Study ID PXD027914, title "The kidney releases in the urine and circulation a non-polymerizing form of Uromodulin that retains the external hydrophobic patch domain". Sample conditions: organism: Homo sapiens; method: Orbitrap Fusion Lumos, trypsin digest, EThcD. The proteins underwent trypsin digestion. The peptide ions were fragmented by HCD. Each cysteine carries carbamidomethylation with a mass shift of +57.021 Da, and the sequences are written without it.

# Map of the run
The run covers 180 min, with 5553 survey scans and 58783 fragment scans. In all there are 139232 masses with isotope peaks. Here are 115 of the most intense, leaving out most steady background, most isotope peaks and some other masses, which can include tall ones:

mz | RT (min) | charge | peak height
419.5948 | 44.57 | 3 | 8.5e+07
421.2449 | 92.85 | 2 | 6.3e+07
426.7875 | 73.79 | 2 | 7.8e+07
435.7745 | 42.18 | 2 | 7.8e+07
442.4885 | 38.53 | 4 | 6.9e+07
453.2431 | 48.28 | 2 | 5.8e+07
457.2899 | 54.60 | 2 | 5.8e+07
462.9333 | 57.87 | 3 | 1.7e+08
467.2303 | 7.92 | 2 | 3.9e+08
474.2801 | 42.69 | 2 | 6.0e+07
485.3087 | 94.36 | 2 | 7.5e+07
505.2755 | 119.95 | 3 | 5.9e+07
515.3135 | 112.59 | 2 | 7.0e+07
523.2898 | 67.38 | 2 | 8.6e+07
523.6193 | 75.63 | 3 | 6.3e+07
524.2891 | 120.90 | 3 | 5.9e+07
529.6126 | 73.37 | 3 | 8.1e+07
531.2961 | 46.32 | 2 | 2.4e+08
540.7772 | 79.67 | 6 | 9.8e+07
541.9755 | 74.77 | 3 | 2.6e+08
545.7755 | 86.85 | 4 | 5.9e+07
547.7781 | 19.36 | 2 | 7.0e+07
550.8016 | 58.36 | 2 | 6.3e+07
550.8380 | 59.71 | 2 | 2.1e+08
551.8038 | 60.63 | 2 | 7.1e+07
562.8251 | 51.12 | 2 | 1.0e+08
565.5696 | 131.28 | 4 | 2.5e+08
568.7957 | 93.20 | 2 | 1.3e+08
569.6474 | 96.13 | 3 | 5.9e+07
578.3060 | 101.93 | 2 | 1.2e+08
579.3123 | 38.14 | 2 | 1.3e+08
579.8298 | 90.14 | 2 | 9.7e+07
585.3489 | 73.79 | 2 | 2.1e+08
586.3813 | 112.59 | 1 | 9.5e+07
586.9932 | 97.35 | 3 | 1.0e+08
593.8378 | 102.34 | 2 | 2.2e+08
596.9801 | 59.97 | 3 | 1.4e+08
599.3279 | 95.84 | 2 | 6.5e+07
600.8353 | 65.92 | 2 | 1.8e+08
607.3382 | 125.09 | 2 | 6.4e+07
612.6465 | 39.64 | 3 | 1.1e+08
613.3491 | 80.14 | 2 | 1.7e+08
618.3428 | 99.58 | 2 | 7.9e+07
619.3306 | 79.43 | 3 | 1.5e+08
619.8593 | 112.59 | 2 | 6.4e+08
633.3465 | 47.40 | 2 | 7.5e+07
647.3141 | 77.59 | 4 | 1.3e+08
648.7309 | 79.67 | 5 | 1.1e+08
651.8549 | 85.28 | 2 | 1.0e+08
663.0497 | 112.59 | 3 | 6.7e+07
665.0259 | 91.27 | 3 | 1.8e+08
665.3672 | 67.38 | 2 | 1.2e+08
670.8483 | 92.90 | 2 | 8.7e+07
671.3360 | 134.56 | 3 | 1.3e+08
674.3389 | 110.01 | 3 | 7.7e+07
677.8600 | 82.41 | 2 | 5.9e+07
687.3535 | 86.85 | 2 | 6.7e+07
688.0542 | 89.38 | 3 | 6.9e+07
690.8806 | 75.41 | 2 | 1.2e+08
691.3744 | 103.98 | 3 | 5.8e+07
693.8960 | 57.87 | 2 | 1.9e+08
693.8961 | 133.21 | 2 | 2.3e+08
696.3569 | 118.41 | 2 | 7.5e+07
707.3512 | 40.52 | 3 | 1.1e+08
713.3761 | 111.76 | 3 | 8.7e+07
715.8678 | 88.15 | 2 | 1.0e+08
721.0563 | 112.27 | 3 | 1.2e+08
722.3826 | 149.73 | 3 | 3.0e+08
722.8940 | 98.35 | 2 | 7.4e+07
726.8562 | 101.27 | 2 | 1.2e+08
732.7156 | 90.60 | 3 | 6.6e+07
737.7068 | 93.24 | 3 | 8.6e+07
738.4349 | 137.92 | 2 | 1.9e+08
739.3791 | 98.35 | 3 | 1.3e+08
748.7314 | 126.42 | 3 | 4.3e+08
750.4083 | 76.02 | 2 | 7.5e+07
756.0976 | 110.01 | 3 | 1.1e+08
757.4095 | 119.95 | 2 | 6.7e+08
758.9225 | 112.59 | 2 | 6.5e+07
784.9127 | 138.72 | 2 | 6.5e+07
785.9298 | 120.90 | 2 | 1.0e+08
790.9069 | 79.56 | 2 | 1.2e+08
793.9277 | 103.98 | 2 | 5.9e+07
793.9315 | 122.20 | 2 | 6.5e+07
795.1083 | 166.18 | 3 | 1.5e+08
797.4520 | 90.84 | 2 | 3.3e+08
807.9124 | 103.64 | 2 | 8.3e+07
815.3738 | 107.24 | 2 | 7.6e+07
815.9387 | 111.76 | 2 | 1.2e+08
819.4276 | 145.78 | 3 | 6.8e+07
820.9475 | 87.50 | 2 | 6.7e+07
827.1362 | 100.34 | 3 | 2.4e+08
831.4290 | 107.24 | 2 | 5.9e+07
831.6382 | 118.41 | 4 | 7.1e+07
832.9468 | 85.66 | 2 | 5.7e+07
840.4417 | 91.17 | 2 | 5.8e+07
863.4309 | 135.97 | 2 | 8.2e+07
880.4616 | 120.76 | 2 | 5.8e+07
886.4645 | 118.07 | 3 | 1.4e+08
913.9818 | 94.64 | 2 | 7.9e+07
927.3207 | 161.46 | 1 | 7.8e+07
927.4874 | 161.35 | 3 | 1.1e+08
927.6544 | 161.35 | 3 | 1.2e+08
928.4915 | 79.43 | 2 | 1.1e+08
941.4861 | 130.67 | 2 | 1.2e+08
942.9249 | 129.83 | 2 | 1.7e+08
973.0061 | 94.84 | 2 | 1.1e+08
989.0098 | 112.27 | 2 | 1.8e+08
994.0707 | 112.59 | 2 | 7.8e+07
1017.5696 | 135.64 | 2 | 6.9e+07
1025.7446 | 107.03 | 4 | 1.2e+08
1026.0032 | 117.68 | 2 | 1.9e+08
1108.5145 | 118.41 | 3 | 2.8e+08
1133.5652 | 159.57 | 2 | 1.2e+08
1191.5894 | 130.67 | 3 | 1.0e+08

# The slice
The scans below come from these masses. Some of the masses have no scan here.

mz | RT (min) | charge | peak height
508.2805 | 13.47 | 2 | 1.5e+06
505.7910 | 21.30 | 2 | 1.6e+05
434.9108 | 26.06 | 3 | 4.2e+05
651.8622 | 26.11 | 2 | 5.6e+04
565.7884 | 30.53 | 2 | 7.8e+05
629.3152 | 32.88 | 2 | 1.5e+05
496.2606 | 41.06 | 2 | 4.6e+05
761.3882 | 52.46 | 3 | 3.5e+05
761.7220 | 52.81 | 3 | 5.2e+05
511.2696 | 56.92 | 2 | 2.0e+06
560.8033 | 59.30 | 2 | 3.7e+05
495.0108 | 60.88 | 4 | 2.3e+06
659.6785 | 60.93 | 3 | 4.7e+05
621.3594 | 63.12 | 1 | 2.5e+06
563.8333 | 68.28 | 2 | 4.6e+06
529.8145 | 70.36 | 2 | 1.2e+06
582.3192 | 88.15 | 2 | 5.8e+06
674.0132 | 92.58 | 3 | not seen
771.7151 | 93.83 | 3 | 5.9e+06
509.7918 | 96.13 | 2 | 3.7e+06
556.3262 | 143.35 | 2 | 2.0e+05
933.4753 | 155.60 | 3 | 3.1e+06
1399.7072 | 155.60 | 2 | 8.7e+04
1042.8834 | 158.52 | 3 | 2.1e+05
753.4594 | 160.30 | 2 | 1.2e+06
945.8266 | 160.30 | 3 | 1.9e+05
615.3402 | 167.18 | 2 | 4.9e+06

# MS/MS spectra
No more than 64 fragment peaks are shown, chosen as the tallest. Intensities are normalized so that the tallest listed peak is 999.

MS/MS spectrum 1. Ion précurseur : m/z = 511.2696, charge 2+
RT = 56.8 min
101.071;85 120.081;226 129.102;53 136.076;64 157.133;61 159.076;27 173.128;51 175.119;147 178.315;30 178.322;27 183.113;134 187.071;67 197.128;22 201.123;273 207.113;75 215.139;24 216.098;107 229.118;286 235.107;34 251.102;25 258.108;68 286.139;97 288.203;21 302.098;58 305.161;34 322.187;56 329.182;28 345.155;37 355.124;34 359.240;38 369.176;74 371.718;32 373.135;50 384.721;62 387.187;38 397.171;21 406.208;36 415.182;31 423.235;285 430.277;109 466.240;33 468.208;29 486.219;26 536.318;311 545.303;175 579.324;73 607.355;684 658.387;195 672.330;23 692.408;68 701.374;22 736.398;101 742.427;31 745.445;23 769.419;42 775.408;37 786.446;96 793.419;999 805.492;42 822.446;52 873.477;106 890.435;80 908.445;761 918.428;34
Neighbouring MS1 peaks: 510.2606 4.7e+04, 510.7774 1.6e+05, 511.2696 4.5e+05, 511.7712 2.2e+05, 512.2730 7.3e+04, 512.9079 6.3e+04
Ranking:
1. LDGEAITFR - very strong
Assigned peaks: 793.419 is y7, 908.445 is y8, 607.355 is y5, 536.318 is y4, 229.118 is b2, 423.235 is y3, 201.123 is a2, 120.081 is immonium F, 175.119 is y1, 736.398 is y6, 286.139 is b3, 890.435 is y8-H2O, 258.108 is internal GEA, 187.071 is internal GE, 302.098 is internal DGE, 322.187 is y2, 373.135 is internal DGEA, 387.187 is a4, 775.408 is y7-H2O, 406.208 is y3-NH3, 305.161 is y2-NH3, 415.182 is b4, 468.208 is b5-H2O, 159.076 is internal GE-CO, 486.219 is b5, 215.139 is internal IT, 197.128 is internal IT-H2O, 397.171 is b4-H2O

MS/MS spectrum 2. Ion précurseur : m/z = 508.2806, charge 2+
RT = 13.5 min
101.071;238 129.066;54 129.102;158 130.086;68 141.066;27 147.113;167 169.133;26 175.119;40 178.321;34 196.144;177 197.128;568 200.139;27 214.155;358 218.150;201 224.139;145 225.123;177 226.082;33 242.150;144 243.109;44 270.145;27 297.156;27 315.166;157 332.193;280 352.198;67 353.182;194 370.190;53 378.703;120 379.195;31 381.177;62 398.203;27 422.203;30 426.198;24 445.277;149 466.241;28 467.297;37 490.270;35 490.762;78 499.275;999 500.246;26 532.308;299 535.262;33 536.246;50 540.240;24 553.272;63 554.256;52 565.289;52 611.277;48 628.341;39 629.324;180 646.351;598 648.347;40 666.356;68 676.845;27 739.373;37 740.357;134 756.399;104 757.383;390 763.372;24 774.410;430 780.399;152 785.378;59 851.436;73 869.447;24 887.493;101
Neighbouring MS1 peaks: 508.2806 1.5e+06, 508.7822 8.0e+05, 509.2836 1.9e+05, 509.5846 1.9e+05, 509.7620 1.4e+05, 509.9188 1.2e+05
Ranking:
1. QLQNSLNAK - very strong
Assigned peaks: 499.275 is precursor-H2O++, 646.351 is y6, 774.410 is y7, 757.383 is y7-NH3, 214.155 is a2, 532.308 is y5, 332.193 is y3, 101.071 is a1, 218.150 is y2, 353.182 is b3-NH3, 629.324 is y6-NH3, 225.123 is b2-NH3, 147.113 is y1, 129.102 is y1-H2O, 315.166 is y3-NH3, 780.399 is b7-H2O, 445.277 is y4, 224.139 is b2-H2O, 242.150 is b2, 378.703 is y7-H2O++, 756.399 is y7-H2O, 887.493 is y8, 851.436 is b8-H2O, 130.086 is y1-NH3, 666.356 is b6-H2O, 352.198 is b3-H2O, 553.272 is b5-H2O, 554.256 is b5-NH3, 243.109 is internal QN, 628.341 is y6-H2O, 379.195 is y7-NH3++, 466.241 is b4-H2O, 200.139 is y2-H2O, 869.447 is b8

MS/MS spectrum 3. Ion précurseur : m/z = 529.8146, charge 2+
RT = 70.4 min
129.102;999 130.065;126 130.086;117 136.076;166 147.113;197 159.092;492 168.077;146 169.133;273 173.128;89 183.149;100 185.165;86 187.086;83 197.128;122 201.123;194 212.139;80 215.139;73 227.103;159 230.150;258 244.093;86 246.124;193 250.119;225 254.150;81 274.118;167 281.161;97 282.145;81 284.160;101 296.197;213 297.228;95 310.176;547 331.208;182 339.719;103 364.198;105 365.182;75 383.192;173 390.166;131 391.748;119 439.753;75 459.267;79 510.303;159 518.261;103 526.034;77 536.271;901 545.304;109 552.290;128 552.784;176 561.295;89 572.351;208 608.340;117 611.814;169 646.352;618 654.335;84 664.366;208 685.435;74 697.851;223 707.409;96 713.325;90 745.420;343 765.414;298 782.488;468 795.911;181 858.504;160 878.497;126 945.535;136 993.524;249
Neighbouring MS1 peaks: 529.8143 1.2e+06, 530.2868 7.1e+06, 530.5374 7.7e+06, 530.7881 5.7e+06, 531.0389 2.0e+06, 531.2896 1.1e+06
Ranking:
1. LSLVTVDGVR - very strong
Assigned peaks: 646.352 is y6, 745.420 is y7, 296.197 is b3-H2O, 201.123 is b2, 331.208 is y3, 858.504 is y8, 945.535 is y9, 545.304 is y5, 173.128 is a2
Further peaks fit a co-eluting peptide: QGLTKPVSWQDLTKPEYK (4+), giving 147.113 is y1, 310.176 is y2, 536.271 is y4, 664.366 is y5, 765.414 is y6, 878.497 is y7, 993.524 is y8

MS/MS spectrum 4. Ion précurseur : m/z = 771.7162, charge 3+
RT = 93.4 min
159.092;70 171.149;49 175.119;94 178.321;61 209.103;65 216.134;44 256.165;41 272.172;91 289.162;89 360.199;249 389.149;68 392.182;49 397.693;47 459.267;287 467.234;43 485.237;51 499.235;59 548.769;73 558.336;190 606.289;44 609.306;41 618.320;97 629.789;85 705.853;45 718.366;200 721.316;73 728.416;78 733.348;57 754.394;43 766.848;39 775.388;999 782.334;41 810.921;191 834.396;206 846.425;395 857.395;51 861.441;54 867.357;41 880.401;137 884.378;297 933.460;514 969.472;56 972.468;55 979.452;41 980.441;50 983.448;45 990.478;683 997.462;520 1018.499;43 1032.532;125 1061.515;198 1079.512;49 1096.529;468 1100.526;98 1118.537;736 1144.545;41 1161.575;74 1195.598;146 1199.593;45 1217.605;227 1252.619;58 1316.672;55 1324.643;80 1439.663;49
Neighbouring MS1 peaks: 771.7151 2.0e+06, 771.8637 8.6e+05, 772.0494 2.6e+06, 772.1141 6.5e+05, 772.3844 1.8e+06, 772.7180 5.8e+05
Ranking: unknown

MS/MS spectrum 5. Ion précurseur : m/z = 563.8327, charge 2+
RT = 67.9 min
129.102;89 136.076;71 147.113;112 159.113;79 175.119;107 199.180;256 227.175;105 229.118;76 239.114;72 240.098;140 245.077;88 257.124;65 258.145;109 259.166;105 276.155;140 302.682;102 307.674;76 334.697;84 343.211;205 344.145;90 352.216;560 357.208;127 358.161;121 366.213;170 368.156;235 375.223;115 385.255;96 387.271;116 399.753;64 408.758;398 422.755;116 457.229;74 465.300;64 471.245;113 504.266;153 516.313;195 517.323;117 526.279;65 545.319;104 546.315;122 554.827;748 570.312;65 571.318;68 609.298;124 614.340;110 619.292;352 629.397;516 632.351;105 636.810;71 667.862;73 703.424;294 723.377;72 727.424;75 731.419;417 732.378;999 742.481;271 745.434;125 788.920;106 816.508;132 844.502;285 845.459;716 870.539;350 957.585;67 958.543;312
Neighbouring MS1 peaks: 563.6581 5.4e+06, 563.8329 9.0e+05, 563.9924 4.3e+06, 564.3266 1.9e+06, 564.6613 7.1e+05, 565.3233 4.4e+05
Ranking:
1. QQQILELVR - very strong
Assigned peaks: 554.827 is precursor-H2O++, 629.397 is y5, 870.539 is y7, 742.481 is y6, 368.156 is b3-NH3, 516.313 is y4, 240.098 is b2-NH3, 387.271 is y3, 175.119 is y1, 239.114 is b2-H2O, 257.124 is b2
Further peaks fit a co-eluting peptide: RKPYSVILLDEVEK (3+), giving 147.113 is y1, 276.155 is y2, 375.223 is y3, 504.266 is y4, 545.319 is b4, 619.292 is y5, 632.351 is b5, 731.419 is b6, 732.378 is y6, 844.502 is b7, 845.459 is y7, 957.585 is b8, 958.543 is y8

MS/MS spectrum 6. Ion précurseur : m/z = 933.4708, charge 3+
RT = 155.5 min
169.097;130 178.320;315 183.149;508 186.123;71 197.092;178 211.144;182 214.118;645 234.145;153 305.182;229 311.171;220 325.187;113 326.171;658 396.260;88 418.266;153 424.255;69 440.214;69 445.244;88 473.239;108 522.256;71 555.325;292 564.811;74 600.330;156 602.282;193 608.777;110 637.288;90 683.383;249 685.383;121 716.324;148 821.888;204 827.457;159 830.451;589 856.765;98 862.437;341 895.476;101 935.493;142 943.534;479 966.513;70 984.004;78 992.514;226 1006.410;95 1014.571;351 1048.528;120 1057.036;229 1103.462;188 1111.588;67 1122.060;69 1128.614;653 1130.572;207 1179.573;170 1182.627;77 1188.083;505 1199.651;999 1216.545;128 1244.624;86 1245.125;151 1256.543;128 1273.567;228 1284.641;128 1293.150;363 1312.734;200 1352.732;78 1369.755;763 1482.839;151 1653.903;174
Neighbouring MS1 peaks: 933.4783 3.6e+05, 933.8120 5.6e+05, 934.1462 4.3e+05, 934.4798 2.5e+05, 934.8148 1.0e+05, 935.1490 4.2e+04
Ranking:
1. VNPIDFENSEGNLGIANALFQHLASK - strong
Assigned peaks: 1199.651 is y11, 1369.755 is y13, 326.171 is internal PID, 1128.614 is y10, 214.118 is b2, 830.451 is y7, 183.149 is internal PI-CO, 1188.083 is y22++, 943.534 is y8, 1293.150 is y24++, 1014.571 is y9, 862.437 is y24+++, 555.325 is y5, 683.383 is y6, 305.182 is y3, 1057.036 is y20++, 992.514 is y19++, 311.171 is b3, 1130.572 is y21++, 1312.734 is y12, 602.282 is internal PIDFE, 211.144 is internal PI, 197.092 is b2-NH3, 1653.903 is y16, 1179.573 is y22-NH3++, 827.457 is y16++, 600.330 is y11++, 418.266 is y4, 234.145 is y2, 1245.125 is y23++ M+1, 1482.839 is y14, 716.324 is internal PIDFEN, 935.493 is y18++, 1284.641 is y24-NH3++, 685.383 is y13++, 1048.528 is y20-NH3++, 325.187 is internal NPI, 473.239 is internal PIDF, 396.260 is a4, 1244.624 is y23++, 984.004 is y19-NH3++, 1352.732 is y13-NH3, 1182.627 is y11-NH3, 564.811 is y10++, 522.256 is b5-NH3, 186.123 is a2, 424.255 is b4, 440.214 is internal NPID, 1122.060 is y21-NH3++, 1111.588 is y10-NH3

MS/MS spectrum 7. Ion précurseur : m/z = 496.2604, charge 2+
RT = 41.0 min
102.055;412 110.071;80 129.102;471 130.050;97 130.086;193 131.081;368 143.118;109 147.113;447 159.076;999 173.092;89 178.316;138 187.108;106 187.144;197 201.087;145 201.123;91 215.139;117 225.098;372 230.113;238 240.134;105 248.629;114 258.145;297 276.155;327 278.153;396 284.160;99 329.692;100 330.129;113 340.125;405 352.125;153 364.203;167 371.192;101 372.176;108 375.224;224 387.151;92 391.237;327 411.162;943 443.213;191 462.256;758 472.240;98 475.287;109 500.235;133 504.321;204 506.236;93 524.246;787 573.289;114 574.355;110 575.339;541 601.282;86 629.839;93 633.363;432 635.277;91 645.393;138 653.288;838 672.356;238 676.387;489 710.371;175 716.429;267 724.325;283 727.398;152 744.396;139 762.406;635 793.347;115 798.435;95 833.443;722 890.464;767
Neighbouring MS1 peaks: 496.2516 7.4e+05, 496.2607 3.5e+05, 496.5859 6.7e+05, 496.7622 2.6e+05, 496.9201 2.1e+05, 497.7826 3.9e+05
Ranking:
1. TGAEEIIMK - very strong
Assigned peaks: 159.076 is b2, 890.464 is y8, 833.443 is y7, 762.406 is y6, 129.102 is y1-H2O, 147.113 is y1, 633.363 is y5, 102.055 is immonium E, 278.153 is y2, 131.081 is a2, 391.237 is y3, 230.113 is b3, 504.321 is y4, 130.086 is y1-NH3, 443.213 is internal AEEI, 744.396 is y6-H2O, 573.289 is a6, 330.129 is internal AEE, 372.176 is internal EEI, 387.151 is internal GAEE, 601.282 is b6
Further peaks fit a co-eluting peptide: SHDALEASTLSVEK (3+), giving 225.098 is b2, 276.155 is y2, 340.125 is b3, 375.224 is y3, 411.162 is b4, 462.256 is y4, 524.246 is b5, 575.339 is y5, 653.288 is b6, 676.387 is y6, 724.325 is b7

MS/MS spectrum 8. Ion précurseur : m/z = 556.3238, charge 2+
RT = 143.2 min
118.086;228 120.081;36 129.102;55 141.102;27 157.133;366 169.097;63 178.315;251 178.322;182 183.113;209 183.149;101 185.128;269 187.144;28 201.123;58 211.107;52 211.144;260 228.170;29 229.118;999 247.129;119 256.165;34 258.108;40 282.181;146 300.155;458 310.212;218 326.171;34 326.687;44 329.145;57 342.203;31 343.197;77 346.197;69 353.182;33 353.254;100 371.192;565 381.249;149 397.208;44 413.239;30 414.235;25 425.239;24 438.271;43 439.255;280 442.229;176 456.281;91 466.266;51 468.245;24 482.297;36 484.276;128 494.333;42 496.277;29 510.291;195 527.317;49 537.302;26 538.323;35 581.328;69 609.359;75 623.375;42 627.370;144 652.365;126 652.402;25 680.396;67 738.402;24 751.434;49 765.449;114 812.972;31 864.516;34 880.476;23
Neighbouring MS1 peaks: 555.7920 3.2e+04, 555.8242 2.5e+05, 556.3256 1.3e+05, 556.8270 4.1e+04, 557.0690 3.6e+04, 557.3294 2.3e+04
Ranking: none found

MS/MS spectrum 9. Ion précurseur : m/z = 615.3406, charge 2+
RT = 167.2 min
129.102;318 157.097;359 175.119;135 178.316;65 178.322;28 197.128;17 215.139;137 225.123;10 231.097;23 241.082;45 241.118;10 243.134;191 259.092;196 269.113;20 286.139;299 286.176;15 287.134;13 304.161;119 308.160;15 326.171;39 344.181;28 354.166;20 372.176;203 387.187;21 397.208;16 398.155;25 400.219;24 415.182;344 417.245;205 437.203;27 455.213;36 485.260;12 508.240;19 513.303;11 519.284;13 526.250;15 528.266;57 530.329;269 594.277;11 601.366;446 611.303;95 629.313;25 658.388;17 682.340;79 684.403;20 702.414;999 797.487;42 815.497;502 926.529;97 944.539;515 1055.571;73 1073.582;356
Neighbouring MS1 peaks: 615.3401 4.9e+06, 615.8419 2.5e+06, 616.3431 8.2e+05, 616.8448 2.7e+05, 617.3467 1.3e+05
Ranking:
1. EELLSQIIER - weak
2. EELLSQILER - weak
Leucine and isoleucine cannot be told apart here.
Assigned peaks (best match): 530.329 is y4, 417.245 is y3, 372.176 is b3, 259.092 is b2, 175.119 is y1, 304.161 is y2, 682.340 is b6-H2O, 241.082 is b2-H2O, 344.181 is a3, 400.219 is y3-NH3, 231.097 is a2, 354.166 is b3-H2O, 658.388 is y5, 287.134 is y2-NH3, 485.260 is b4, 513.303 is y4-NH3

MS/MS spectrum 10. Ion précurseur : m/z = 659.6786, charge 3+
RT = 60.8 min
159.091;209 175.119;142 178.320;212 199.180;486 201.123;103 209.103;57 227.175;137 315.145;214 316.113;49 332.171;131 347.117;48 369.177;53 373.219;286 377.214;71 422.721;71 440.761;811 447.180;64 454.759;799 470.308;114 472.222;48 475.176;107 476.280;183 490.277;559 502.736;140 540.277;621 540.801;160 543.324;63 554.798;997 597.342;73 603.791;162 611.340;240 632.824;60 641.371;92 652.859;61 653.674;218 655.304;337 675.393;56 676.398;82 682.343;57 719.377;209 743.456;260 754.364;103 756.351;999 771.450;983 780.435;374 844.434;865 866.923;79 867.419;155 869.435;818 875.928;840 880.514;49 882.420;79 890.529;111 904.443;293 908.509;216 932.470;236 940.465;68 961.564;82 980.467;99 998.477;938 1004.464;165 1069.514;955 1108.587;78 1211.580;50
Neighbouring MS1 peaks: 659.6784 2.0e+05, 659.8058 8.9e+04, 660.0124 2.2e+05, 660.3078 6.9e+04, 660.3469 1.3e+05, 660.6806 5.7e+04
Ranking:
1. LISRPGFHAELTDYTTR - very strong
Assigned peaks: 756.351 is y6, 554.798 is b10++, 771.450 is b7, 1069.514 is y9, 998.477 is y8, 875.928 is y15++, 869.435 is y7, 454.759 is b8++, 540.277 is y4, 490.277 is b9++, 199.180 is a2, 655.304 is y5, 743.456 is a7, 611.340 is b11++, 932.470 is y16++, 653.674 is precursor-H2O+++, 908.509 is b8, 719.377 is b13++, 603.791 is y10++, 867.419 is y15-NH3++, 175.119 is y1, 227.175 is b2, 470.308 is b4, 754.364 is y13++, 201.123 is internal IS, 980.467 is y8-H2O, 866.923 is y15-H2O++, 1108.587 is b10, 377.214 is y3, 652.859 is b12-H2O++, 209.103 is internal HA, 880.514 is a8

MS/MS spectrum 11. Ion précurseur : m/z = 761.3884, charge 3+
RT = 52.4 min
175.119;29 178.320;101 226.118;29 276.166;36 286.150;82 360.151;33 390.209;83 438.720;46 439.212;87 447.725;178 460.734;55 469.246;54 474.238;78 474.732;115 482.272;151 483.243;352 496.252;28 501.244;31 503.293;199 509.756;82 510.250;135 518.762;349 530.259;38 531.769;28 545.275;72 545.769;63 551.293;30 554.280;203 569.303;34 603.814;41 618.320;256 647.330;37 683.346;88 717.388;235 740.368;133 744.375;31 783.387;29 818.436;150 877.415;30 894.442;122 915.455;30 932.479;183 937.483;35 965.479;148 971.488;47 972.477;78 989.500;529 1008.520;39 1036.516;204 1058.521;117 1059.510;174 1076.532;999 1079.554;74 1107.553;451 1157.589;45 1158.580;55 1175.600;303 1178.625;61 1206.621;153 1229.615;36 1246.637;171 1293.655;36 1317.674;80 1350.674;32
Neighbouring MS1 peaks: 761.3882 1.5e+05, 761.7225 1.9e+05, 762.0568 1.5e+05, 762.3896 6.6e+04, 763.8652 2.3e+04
Ranking:
1. REPVSNGPGAAAVSGNTVDLNTR - very strong
Assigned peaks: 1076.532 is y10, 989.500 is y9, 1107.553 is b12, 483.243 is b10++, 518.762 is b11++, 1175.600 is y11, 618.320 is y5, 717.388 is y6, 1036.516 is b11, 554.280 is b12++, 503.293 is y4, 932.479 is y8, 447.725 is b9++, 1059.510 is y10-NH3, 1246.637 is y12, 1206.621 is b13, 482.272 is b4, 818.436 is y7, 965.479 is b10, 510.250 is b11-NH3++, 740.368 is b7, 894.442 is b9, 1058.521 is y10-H2O, 474.732 is b10-NH3++, 683.346 is b6, 439.212 is b9-NH3++, 390.209 is y3, 286.150 is b2, 509.756 is b11-H2O++, 1317.674 is y13, 474.238 is b10-H2O++, 972.477 is y9-NH3, 1079.554 is a12, 545.275 is b12-H2O++, 545.769 is b12-NH3++, 1178.625 is a13, 1158.580 is y11-NH3, 971.488 is y9-H2O, 438.720 is b9-H2O++, 1157.589 is y11-H2O, 603.814 is b13++, 1008.520 is a11, 530.259 is y10-NH3++, 647.330 is b14++, 276.166 is y2, 1293.655 is b14, 1229.615 is y12-NH3, 937.483 is a10, 569.303 is b5, 360.151 is internal SGNT, 1350.674 is b15, 877.415 is b9-NH3, 915.455 is y8-NH3, 551.293 is b5-H2O, 783.387 is b17++, 175.119 is y1, 226.118 is internal PGA

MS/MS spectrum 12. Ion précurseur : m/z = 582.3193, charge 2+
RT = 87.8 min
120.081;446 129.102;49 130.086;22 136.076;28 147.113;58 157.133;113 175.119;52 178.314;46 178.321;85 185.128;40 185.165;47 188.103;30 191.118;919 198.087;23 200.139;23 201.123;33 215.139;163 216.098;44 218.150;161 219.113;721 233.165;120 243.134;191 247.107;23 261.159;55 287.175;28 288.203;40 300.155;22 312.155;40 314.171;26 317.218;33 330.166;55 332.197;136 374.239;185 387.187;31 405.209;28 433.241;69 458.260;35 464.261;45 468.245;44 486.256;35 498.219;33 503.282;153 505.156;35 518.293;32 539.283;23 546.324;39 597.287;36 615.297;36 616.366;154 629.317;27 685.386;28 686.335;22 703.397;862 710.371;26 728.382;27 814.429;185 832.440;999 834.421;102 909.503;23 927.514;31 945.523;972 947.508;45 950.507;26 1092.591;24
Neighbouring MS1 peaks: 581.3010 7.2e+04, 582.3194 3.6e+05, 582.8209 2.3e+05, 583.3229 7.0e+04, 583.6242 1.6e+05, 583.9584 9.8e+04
Ranking:
1. AFLDTLEGVAK - very strong
Assigned peaks: 832.440 is y8, 945.523 is y9, 191.118 is a2, 219.113 is b2, 120.081 is immonium F, 243.134 is internal LE, 374.239 is y4, 814.429 is y8-H2O, 215.139 is internal TL, 218.150 is y2, 616.366 is y6, 503.282 is y5, 332.197 is b3, 233.165 is internal FL-CO, 147.113 is y1, 330.166 is internal LDT, 261.159 is internal FL, 129.102 is y1-H2O, 464.261 is y9-H2O++, 312.155 is internal LDT-H2O, 486.256 is y5-NH3, 201.123 is y2-NH3, 317.218 is y3, 927.514 is y9-H2O, 1092.591 is y10, 200.139 is y2-H2O, 130.086 is y1-NH3, 300.155 is internal LEG

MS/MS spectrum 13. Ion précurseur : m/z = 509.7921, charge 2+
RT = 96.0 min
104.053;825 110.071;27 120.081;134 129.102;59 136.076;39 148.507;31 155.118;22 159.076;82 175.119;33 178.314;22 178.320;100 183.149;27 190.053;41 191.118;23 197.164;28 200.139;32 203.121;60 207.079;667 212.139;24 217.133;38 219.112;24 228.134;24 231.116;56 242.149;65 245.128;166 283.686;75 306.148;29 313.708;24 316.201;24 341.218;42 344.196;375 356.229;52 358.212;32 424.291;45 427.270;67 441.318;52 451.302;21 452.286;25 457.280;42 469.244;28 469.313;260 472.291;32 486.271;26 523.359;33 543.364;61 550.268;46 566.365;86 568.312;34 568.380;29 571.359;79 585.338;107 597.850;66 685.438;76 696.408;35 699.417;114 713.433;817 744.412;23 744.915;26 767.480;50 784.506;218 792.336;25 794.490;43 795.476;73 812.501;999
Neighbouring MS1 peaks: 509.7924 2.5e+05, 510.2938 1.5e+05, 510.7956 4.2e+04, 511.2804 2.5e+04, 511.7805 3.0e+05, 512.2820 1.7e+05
Ranking:
1. KVQLPFVMG - very strong
Assigned peaks: 812.501 is b7, 104.053 is immonium M, 713.433 is b6, 207.079 is y2, 344.196 is internal PFV, 469.313 is b4, 784.506 is a7, 245.128 is internal PF, 120.081 is immonium F, 566.365 is b5, 685.438 is a6, 283.686 is b5++, 795.476 is b7-NH3, 242.149 is internal QL, 203.121 is internal VM-CO, 231.116 is internal VM, 441.318 is a4, 356.229 is b3, 550.268 is y5, 794.490 is b7-H2O, 457.280 is internal LPFV, 341.218 is internal VQL, 217.133 is internal PF-CO, 696.408 is b6-NH3, 200.139 is internal VQ-CO, 358.212 is internal LPF, 306.148 is y3, 486.271 is internal QLPF, 452.286 is b4-NH3, 228.134 is internal VQ, 451.302 is b4-H2O

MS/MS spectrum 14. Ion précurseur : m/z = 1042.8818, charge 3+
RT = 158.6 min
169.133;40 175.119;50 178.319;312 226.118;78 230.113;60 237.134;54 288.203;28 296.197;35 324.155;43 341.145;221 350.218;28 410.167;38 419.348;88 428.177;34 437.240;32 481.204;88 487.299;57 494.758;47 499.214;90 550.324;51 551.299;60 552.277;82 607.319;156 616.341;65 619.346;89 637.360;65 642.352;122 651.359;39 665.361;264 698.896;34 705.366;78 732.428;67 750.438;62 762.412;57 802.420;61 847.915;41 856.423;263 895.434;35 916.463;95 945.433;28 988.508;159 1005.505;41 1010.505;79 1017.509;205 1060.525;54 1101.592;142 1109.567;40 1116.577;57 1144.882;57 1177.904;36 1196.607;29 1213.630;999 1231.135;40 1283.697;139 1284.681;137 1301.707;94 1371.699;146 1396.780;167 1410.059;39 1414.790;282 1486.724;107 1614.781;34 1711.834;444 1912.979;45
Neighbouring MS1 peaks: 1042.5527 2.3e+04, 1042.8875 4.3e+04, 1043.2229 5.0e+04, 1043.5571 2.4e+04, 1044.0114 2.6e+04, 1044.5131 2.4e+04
Ranking: unidentified

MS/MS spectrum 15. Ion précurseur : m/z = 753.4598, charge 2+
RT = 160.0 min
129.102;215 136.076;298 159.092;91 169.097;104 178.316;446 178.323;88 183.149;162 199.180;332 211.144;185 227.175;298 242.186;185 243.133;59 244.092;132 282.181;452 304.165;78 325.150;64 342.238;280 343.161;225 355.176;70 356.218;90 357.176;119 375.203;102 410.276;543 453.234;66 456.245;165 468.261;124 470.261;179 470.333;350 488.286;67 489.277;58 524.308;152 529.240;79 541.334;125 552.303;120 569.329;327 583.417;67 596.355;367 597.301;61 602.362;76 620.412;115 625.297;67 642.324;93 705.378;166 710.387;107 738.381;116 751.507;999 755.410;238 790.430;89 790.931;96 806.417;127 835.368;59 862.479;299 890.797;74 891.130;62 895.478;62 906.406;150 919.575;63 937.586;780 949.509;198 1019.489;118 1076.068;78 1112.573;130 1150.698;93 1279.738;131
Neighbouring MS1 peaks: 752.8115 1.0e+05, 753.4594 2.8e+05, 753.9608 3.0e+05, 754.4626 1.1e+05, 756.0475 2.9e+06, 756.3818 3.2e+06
Ranking:
1. LLENVWPALKPLL - very strong
Assigned peaks: 751.507 is y7, 937.586 is y8, 410.276 is internal PALK, 282.181 is internal PAL, 470.333 is y4, 199.180 is a2, 569.329 is b5, 227.175 is b2, 342.238 is y3, 755.410 is b6, 343.161 is internal ENV, 470.261 is b4, 456.245 is internal LENV, 1279.738 is y11, 541.334 is a5, 468.261 is internal WPAL, 552.303 is b5-NH3, 357.176 is internal LEN, 738.381 is b6-NH3, 620.412 is internal PALKPL, 1150.698 is y10, 159.092 is immonium W, 356.218 is b3, 529.240 is internal ENVW, 355.176 is internal WPA, 583.417 is y5, 453.234 is b4-NH3, 325.150 is internal ENV-H2O

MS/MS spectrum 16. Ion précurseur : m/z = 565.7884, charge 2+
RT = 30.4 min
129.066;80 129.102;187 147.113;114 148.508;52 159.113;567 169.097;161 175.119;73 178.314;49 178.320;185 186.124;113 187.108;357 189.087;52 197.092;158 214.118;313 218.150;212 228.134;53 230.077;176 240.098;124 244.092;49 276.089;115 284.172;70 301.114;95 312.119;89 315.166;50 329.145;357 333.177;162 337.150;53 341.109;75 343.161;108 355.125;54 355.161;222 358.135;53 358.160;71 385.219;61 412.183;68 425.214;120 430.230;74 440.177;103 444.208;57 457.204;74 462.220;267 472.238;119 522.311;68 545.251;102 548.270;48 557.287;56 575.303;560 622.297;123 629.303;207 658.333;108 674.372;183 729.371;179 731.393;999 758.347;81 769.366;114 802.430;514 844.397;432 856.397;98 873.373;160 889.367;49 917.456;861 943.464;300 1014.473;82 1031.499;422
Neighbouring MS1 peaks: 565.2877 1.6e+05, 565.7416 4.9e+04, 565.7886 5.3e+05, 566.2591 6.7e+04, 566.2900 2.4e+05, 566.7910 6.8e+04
Ranking:
1. VNDAGVIEDAK - very strong
Assigned peaks: 731.393 is y7, 917.456 is y9, 575.303 is y5, 802.430 is y8, 1031.499 is y10, 329.145 is b3, 214.118 is b2, 462.220 is y4, 218.150 is y2, 129.102 is y1-H2O, 674.372 is y6, 230.077 is internal ND, 333.177 is y3, 197.092 is b2-NH3, 147.113 is y1, 186.124 is a2, 343.161 is internal DAGV, 440.177 is b5-NH3, 301.114 is internal NDA, 312.119 is b3-NH3, 1014.473 is y10-NH3, 129.066 is internal AG, 457.204 is b5, 358.160 is internal IED, 444.208 is y4-H2O, 557.287 is y5-H2O, 358.135 is internal NDAG, 228.134 is internal AGV, 315.166 is y3-H2O, 244.092 is internal DAG
Further peaks fit a co-eluting peptide: EQDEGFSYR (2+), giving 175.119 is y1, 425.214 is y3, 629.303 is y5, 758.347 is y6, 873.373 is y7

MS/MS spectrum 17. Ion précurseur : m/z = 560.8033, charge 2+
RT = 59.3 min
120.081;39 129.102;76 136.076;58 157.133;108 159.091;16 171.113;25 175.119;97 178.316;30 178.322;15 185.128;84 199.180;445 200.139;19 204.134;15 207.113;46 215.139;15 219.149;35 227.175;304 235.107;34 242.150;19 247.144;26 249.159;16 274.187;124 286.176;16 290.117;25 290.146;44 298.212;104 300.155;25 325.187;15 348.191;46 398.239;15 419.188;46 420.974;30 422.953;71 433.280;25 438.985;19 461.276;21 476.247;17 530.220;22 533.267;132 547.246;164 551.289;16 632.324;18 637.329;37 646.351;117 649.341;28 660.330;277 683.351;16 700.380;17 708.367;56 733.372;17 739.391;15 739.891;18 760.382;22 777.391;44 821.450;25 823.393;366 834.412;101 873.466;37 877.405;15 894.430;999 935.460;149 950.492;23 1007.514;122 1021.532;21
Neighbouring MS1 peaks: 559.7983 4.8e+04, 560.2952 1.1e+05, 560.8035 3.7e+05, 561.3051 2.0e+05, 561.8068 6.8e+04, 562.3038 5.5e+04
Ranking:
1. LLAYLQEDR - very strong
Assigned peaks: 894.430 is y7, 199.180 is a2, 823.393 is y6, 227.175 is b2, 660.330 is y5, 547.246 is y4, 1007.514 is y8, 298.212 is b3, 175.119 is y1, 136.076 is immonium Y, 419.188 is y3, 207.113 is internal AY-CO, 348.191 is internal LAY, 290.146 is y2, 235.107 is internal AY, 433.280 is a4, 530.220 is y4-NH3, 461.276 is b4, 242.150 is internal LQ, 877.405 is y7-NH3
Further peaks fit a co-eluting peptide: ALTGMLGSDVR (2+), giving 185.128 is b2, 274.187 is y2, 286.176 is b3, 476.247 is y4, 533.267 is y5, 646.351 is y6, 777.391 is y7, 834.412 is y8, 935.460 is y9

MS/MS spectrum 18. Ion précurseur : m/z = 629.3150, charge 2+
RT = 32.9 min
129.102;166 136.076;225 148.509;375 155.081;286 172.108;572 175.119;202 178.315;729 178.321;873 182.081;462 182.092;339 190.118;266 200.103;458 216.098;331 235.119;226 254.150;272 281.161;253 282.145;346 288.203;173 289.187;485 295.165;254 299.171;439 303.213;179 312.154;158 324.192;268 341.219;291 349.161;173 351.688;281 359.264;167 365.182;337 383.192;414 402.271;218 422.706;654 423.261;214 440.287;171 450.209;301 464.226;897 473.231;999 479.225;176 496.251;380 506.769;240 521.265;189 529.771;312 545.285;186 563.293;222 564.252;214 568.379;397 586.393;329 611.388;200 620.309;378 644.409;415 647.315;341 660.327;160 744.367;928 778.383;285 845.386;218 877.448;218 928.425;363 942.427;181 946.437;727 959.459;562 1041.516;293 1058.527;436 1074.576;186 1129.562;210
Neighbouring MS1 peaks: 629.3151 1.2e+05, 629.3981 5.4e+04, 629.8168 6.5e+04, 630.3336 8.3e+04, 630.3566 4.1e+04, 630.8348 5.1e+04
Ranking:
1. QAVTNPHNTLY - very strong
Assigned peaks: 473.231 is b9-H2O++, 744.367 is y6, 946.437 is b9-NH3, 422.706 is b8-H2O++, 172.108 is a2, 959.459 is y8, 182.081 is y1, 200.103 is b2, 299.171 is b3, 1058.527 is y9, 383.192 is b4-NH3, 496.251 is b5-H2O, 620.309 is precursor-H2O++, 282.145 is b3-NH3, 647.315 is y5, 182.092 is b2-H2O, 216.098 is internal TN, 529.771 is y9++, 450.209 is internal TNPH, 295.165 is y2, 281.161 is b3-H2O, 235.119 is internal PH, 136.076 is immonium Y, 563.293 is internal PHNTL, 845.386 is b8-NH3, 1129.562 is y10, 942.427 is y8-NH3, 349.161 is internal NPH

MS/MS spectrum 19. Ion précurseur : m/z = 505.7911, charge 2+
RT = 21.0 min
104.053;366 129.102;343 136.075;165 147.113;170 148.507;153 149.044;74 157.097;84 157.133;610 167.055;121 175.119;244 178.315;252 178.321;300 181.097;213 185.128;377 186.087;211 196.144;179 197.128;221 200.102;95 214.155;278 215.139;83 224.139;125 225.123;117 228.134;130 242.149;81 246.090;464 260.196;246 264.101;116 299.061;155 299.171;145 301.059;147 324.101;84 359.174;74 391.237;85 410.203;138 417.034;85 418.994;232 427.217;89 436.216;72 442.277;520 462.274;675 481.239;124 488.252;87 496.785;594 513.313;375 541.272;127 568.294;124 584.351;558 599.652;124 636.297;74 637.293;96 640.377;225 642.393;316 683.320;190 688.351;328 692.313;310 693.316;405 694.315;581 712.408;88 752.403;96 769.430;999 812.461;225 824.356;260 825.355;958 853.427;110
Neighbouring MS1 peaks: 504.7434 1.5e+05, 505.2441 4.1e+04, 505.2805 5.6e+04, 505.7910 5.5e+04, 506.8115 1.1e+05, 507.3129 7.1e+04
Ranking:
1. QLGQAAPAVR - very strong
Assigned peaks: 769.430 is y8, 496.785 is precursor-H2O++, 584.351 is y6, 442.277 is y4, 513.313 is y5, 214.155 is a2, 175.119 is y1, 299.171 is b3, 410.203 is b4-NH3, 224.139 is b2-H2O, 481.239 is b5-NH3, 225.123 is b2-NH3, 752.403 is y8-NH3, 712.408 is y7, 242.149 is b2

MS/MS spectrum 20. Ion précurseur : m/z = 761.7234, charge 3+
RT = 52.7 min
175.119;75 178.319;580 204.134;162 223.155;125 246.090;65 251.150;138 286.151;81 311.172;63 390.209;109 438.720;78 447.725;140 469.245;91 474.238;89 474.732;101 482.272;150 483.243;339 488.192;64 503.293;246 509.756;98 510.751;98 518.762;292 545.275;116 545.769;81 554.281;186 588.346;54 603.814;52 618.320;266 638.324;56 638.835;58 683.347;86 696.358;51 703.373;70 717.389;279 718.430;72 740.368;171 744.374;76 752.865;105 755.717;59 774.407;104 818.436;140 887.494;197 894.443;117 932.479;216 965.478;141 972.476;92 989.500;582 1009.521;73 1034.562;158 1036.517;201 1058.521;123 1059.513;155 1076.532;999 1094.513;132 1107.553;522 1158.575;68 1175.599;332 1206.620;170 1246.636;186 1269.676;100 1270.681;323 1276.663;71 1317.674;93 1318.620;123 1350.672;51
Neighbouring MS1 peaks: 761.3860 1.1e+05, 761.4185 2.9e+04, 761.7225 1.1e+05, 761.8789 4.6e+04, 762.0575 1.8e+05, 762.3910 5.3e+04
Ranking:
1. REPVSNGPGAAAVSGNTVDLNTR selected as M+1 - very strong
Assigned peaks: 1076.532 is y10, 989.500 is y9, 1107.553 is b12, 483.243 is b10++, 1175.599 is y11, 518.762 is b11++, 717.389 is y6, 618.320 is y5, 503.293 is y4, 932.479 is y8, 1036.517 is b11, 1246.636 is y12, 554.281 is b12++, 740.368 is b7, 1206.620 is b13, 1059.513 is y10-NH3, 482.272 is b4, 965.478 is b10, 447.725 is b9++, 818.436 is y7, 1058.521 is y10-H2O, 894.443 is b9, 545.275 is b12-H2O++, 390.209 is y3, 474.732 is b10-NH3++, 509.756 is b11-H2O++, 1317.674 is y13, 972.476 is y9-NH3, 474.238 is b10-H2O++, 683.347 is b6, 286.151 is b2, 545.769 is b12-NH3++, 438.720 is b9-H2O++, 175.119 is y1, 1158.575 is y11-NH3, 755.717 is precursor-NH3+++, 638.324 is b14-H2O++, 603.814 is b13++, 1350.672 is b15

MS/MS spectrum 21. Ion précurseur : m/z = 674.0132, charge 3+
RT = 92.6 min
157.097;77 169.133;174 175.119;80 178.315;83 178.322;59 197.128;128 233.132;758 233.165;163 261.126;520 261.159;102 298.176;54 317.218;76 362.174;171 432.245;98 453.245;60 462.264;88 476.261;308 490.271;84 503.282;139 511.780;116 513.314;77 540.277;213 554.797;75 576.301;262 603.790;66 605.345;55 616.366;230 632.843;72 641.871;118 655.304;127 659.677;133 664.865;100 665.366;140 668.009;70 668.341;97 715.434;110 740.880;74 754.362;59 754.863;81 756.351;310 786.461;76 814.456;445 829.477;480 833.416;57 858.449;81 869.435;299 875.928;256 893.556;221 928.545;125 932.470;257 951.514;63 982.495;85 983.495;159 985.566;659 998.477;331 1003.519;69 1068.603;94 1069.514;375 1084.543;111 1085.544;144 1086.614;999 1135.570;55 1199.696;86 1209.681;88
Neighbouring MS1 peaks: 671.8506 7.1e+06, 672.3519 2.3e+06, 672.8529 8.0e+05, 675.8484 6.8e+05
Relative to scan 10, this peptide measures about 43.00 Da heavier. Recurring here: that scan's y6, y7, y8, y9, y10++, y13++, y15++ and y16++. Shifted by that mass, divided by the ion's charge: scan 10's b4 to 513.314, b7 to 814.456, b8 to 951.514, b8++ to 476.261, b9++ to 511.780.
Ranking:
1. (+43.01)-LISRPGFHAELTDYTTR - strong
Assigned peaks: 814.456 is b7, 1069.514 is y9, 998.477 is y8, 756.351 is y6, 476.261 is b8++, 869.435 is y7, 576.301 is b10++, 932.470 is y16++, 875.928 is y15++, 540.277 is y4, 655.304 is y5, 511.780 is b9++, 668.341 is precursor-NH3+++, 754.863 is y13++ M+1, 175.119 is y1, 513.314 is b4, 157.097 is b1, 786.461 is a7, 740.880 is b13++, 632.843 is b11++, 668.009 is precursor-H2O+++, 603.790 is y10++, 951.514 is b8, 754.362 is y13++

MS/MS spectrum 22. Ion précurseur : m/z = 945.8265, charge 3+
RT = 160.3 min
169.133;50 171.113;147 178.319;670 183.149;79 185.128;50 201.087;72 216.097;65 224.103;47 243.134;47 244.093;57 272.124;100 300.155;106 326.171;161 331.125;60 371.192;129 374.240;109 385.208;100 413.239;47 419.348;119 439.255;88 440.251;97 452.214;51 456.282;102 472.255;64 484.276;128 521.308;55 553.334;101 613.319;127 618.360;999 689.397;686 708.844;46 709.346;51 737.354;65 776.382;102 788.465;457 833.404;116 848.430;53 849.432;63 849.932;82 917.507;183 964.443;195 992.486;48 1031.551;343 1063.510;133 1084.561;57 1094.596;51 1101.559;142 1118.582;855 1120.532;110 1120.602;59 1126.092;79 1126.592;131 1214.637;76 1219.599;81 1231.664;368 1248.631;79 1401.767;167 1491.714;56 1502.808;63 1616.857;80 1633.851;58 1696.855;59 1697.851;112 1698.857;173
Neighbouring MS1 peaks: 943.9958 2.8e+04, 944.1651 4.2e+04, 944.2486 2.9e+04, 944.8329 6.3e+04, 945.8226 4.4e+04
Ranking:
1. VAEALEYGMVGVNTGLISNEVAPFGGIK - very strong
Assigned peaks: 618.360 is y6, 1118.582 is y11, 689.397 is y7, 788.465 is y8, 1231.664 is y12, 1031.551 is y10, 964.443 is b9, 917.507 is y9, 1401.767 is y14, 171.113 is b2, 1101.559 is y11-NH3, 1063.510 is b10, 371.192 is b4, 484.276 is b5, 613.319 is b6, 833.404 is b8, 1120.532 is b11, 374.240 is y4, 300.155 is b3, 456.282 is a5, 776.382 is b7, 385.208 is internal AEAL, 272.124 is internal AEA, 1219.599 is b12, 1616.857 is y16, 1214.637 is y12-NH3, 201.087 is internal AE, 216.097 is internal NT, 472.255 is internal PFGGI, 1502.808 is y15, 331.125 is internal SNE, 244.093 is internal NE, 1491.714 is b15, 521.308 is y5, 185.128 is internal AL, 243.134 is internal LE

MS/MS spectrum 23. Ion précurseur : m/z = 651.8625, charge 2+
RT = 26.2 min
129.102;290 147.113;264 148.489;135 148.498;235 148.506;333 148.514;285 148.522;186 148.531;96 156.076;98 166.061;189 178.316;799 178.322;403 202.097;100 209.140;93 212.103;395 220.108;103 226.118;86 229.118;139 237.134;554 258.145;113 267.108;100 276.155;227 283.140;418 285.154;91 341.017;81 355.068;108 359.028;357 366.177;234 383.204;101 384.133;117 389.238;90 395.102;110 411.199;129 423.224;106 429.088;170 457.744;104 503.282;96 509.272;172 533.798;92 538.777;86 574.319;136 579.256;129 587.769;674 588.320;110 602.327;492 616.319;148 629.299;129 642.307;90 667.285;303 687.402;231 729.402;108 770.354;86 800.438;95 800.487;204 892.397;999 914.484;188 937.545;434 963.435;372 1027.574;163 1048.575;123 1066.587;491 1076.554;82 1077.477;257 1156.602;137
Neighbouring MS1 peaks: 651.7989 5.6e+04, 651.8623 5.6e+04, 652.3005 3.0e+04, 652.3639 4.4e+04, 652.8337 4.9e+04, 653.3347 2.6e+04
Ranking:
1. VHEHILANLEK - very strong
Assigned peaks: 237.134 is b2, 602.327 is y10++, 1066.587 is y9, 937.545 is y8, 129.102 is y1-H2O, 147.113 is y1, 366.177 is b3, 687.402 is y6, 276.155 is y2, 800.487 is y7, 914.484 is b8, 1027.574 is b9, 616.319 is b5, 1156.602 is b10, 574.319 is y5, 1048.575 is y9-H2O, 258.145 is y2-H2O, 588.320 is a5, 729.402 is b6, 457.744 is b8++, 503.282 is y4, 800.438 is b7, 209.140 is a2, 533.798 is y9++, 389.238 is y3

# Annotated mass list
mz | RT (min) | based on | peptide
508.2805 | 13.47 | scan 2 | QLQNSLNAK
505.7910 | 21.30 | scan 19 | QLGQAAPAVR
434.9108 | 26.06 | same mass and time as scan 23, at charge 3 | VHEHILANLEK
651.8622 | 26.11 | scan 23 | VHEHILANLEK
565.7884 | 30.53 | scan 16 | VNDAGVIEDAK
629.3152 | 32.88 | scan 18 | QAVTNPHNTLY
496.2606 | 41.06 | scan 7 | TGAEEIIMK
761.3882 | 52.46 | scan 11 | REPVSNGPGAAAVSGNTVDLNTR
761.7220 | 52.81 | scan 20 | REPVSNGPGAAAVSGNTVDLNTR selected as M+1
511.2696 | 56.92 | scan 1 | LDGEAITFR
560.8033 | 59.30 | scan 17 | LLAYLQEDR
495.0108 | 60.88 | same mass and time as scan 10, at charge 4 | LISRPGFHAELTDYTTR
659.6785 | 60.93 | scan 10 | LISRPGFHAELTDYTTR
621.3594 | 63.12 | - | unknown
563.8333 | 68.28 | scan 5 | QQQILELVR
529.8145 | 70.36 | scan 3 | LSLVTVDGVR
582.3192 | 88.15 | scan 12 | AFLDTLEGVAK
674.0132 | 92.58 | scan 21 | (+43.01)-LISRPGFHAELTDYTTR
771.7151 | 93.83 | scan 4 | unknown
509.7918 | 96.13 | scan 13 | KVQLPFVMG
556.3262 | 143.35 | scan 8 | unknown
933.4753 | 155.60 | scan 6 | VNPIDFENSEGNLGIANALFQHLASK
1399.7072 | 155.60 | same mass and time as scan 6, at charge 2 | VNPIDFENSEGNLGIANALFQHLASK
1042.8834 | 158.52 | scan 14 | unknown
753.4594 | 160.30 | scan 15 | LLENVWPALKPLL
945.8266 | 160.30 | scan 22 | VAEALEYGMVGVNTGLISNEVAPFGGIK
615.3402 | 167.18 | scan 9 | EELLSQIIER (I or L uncertain)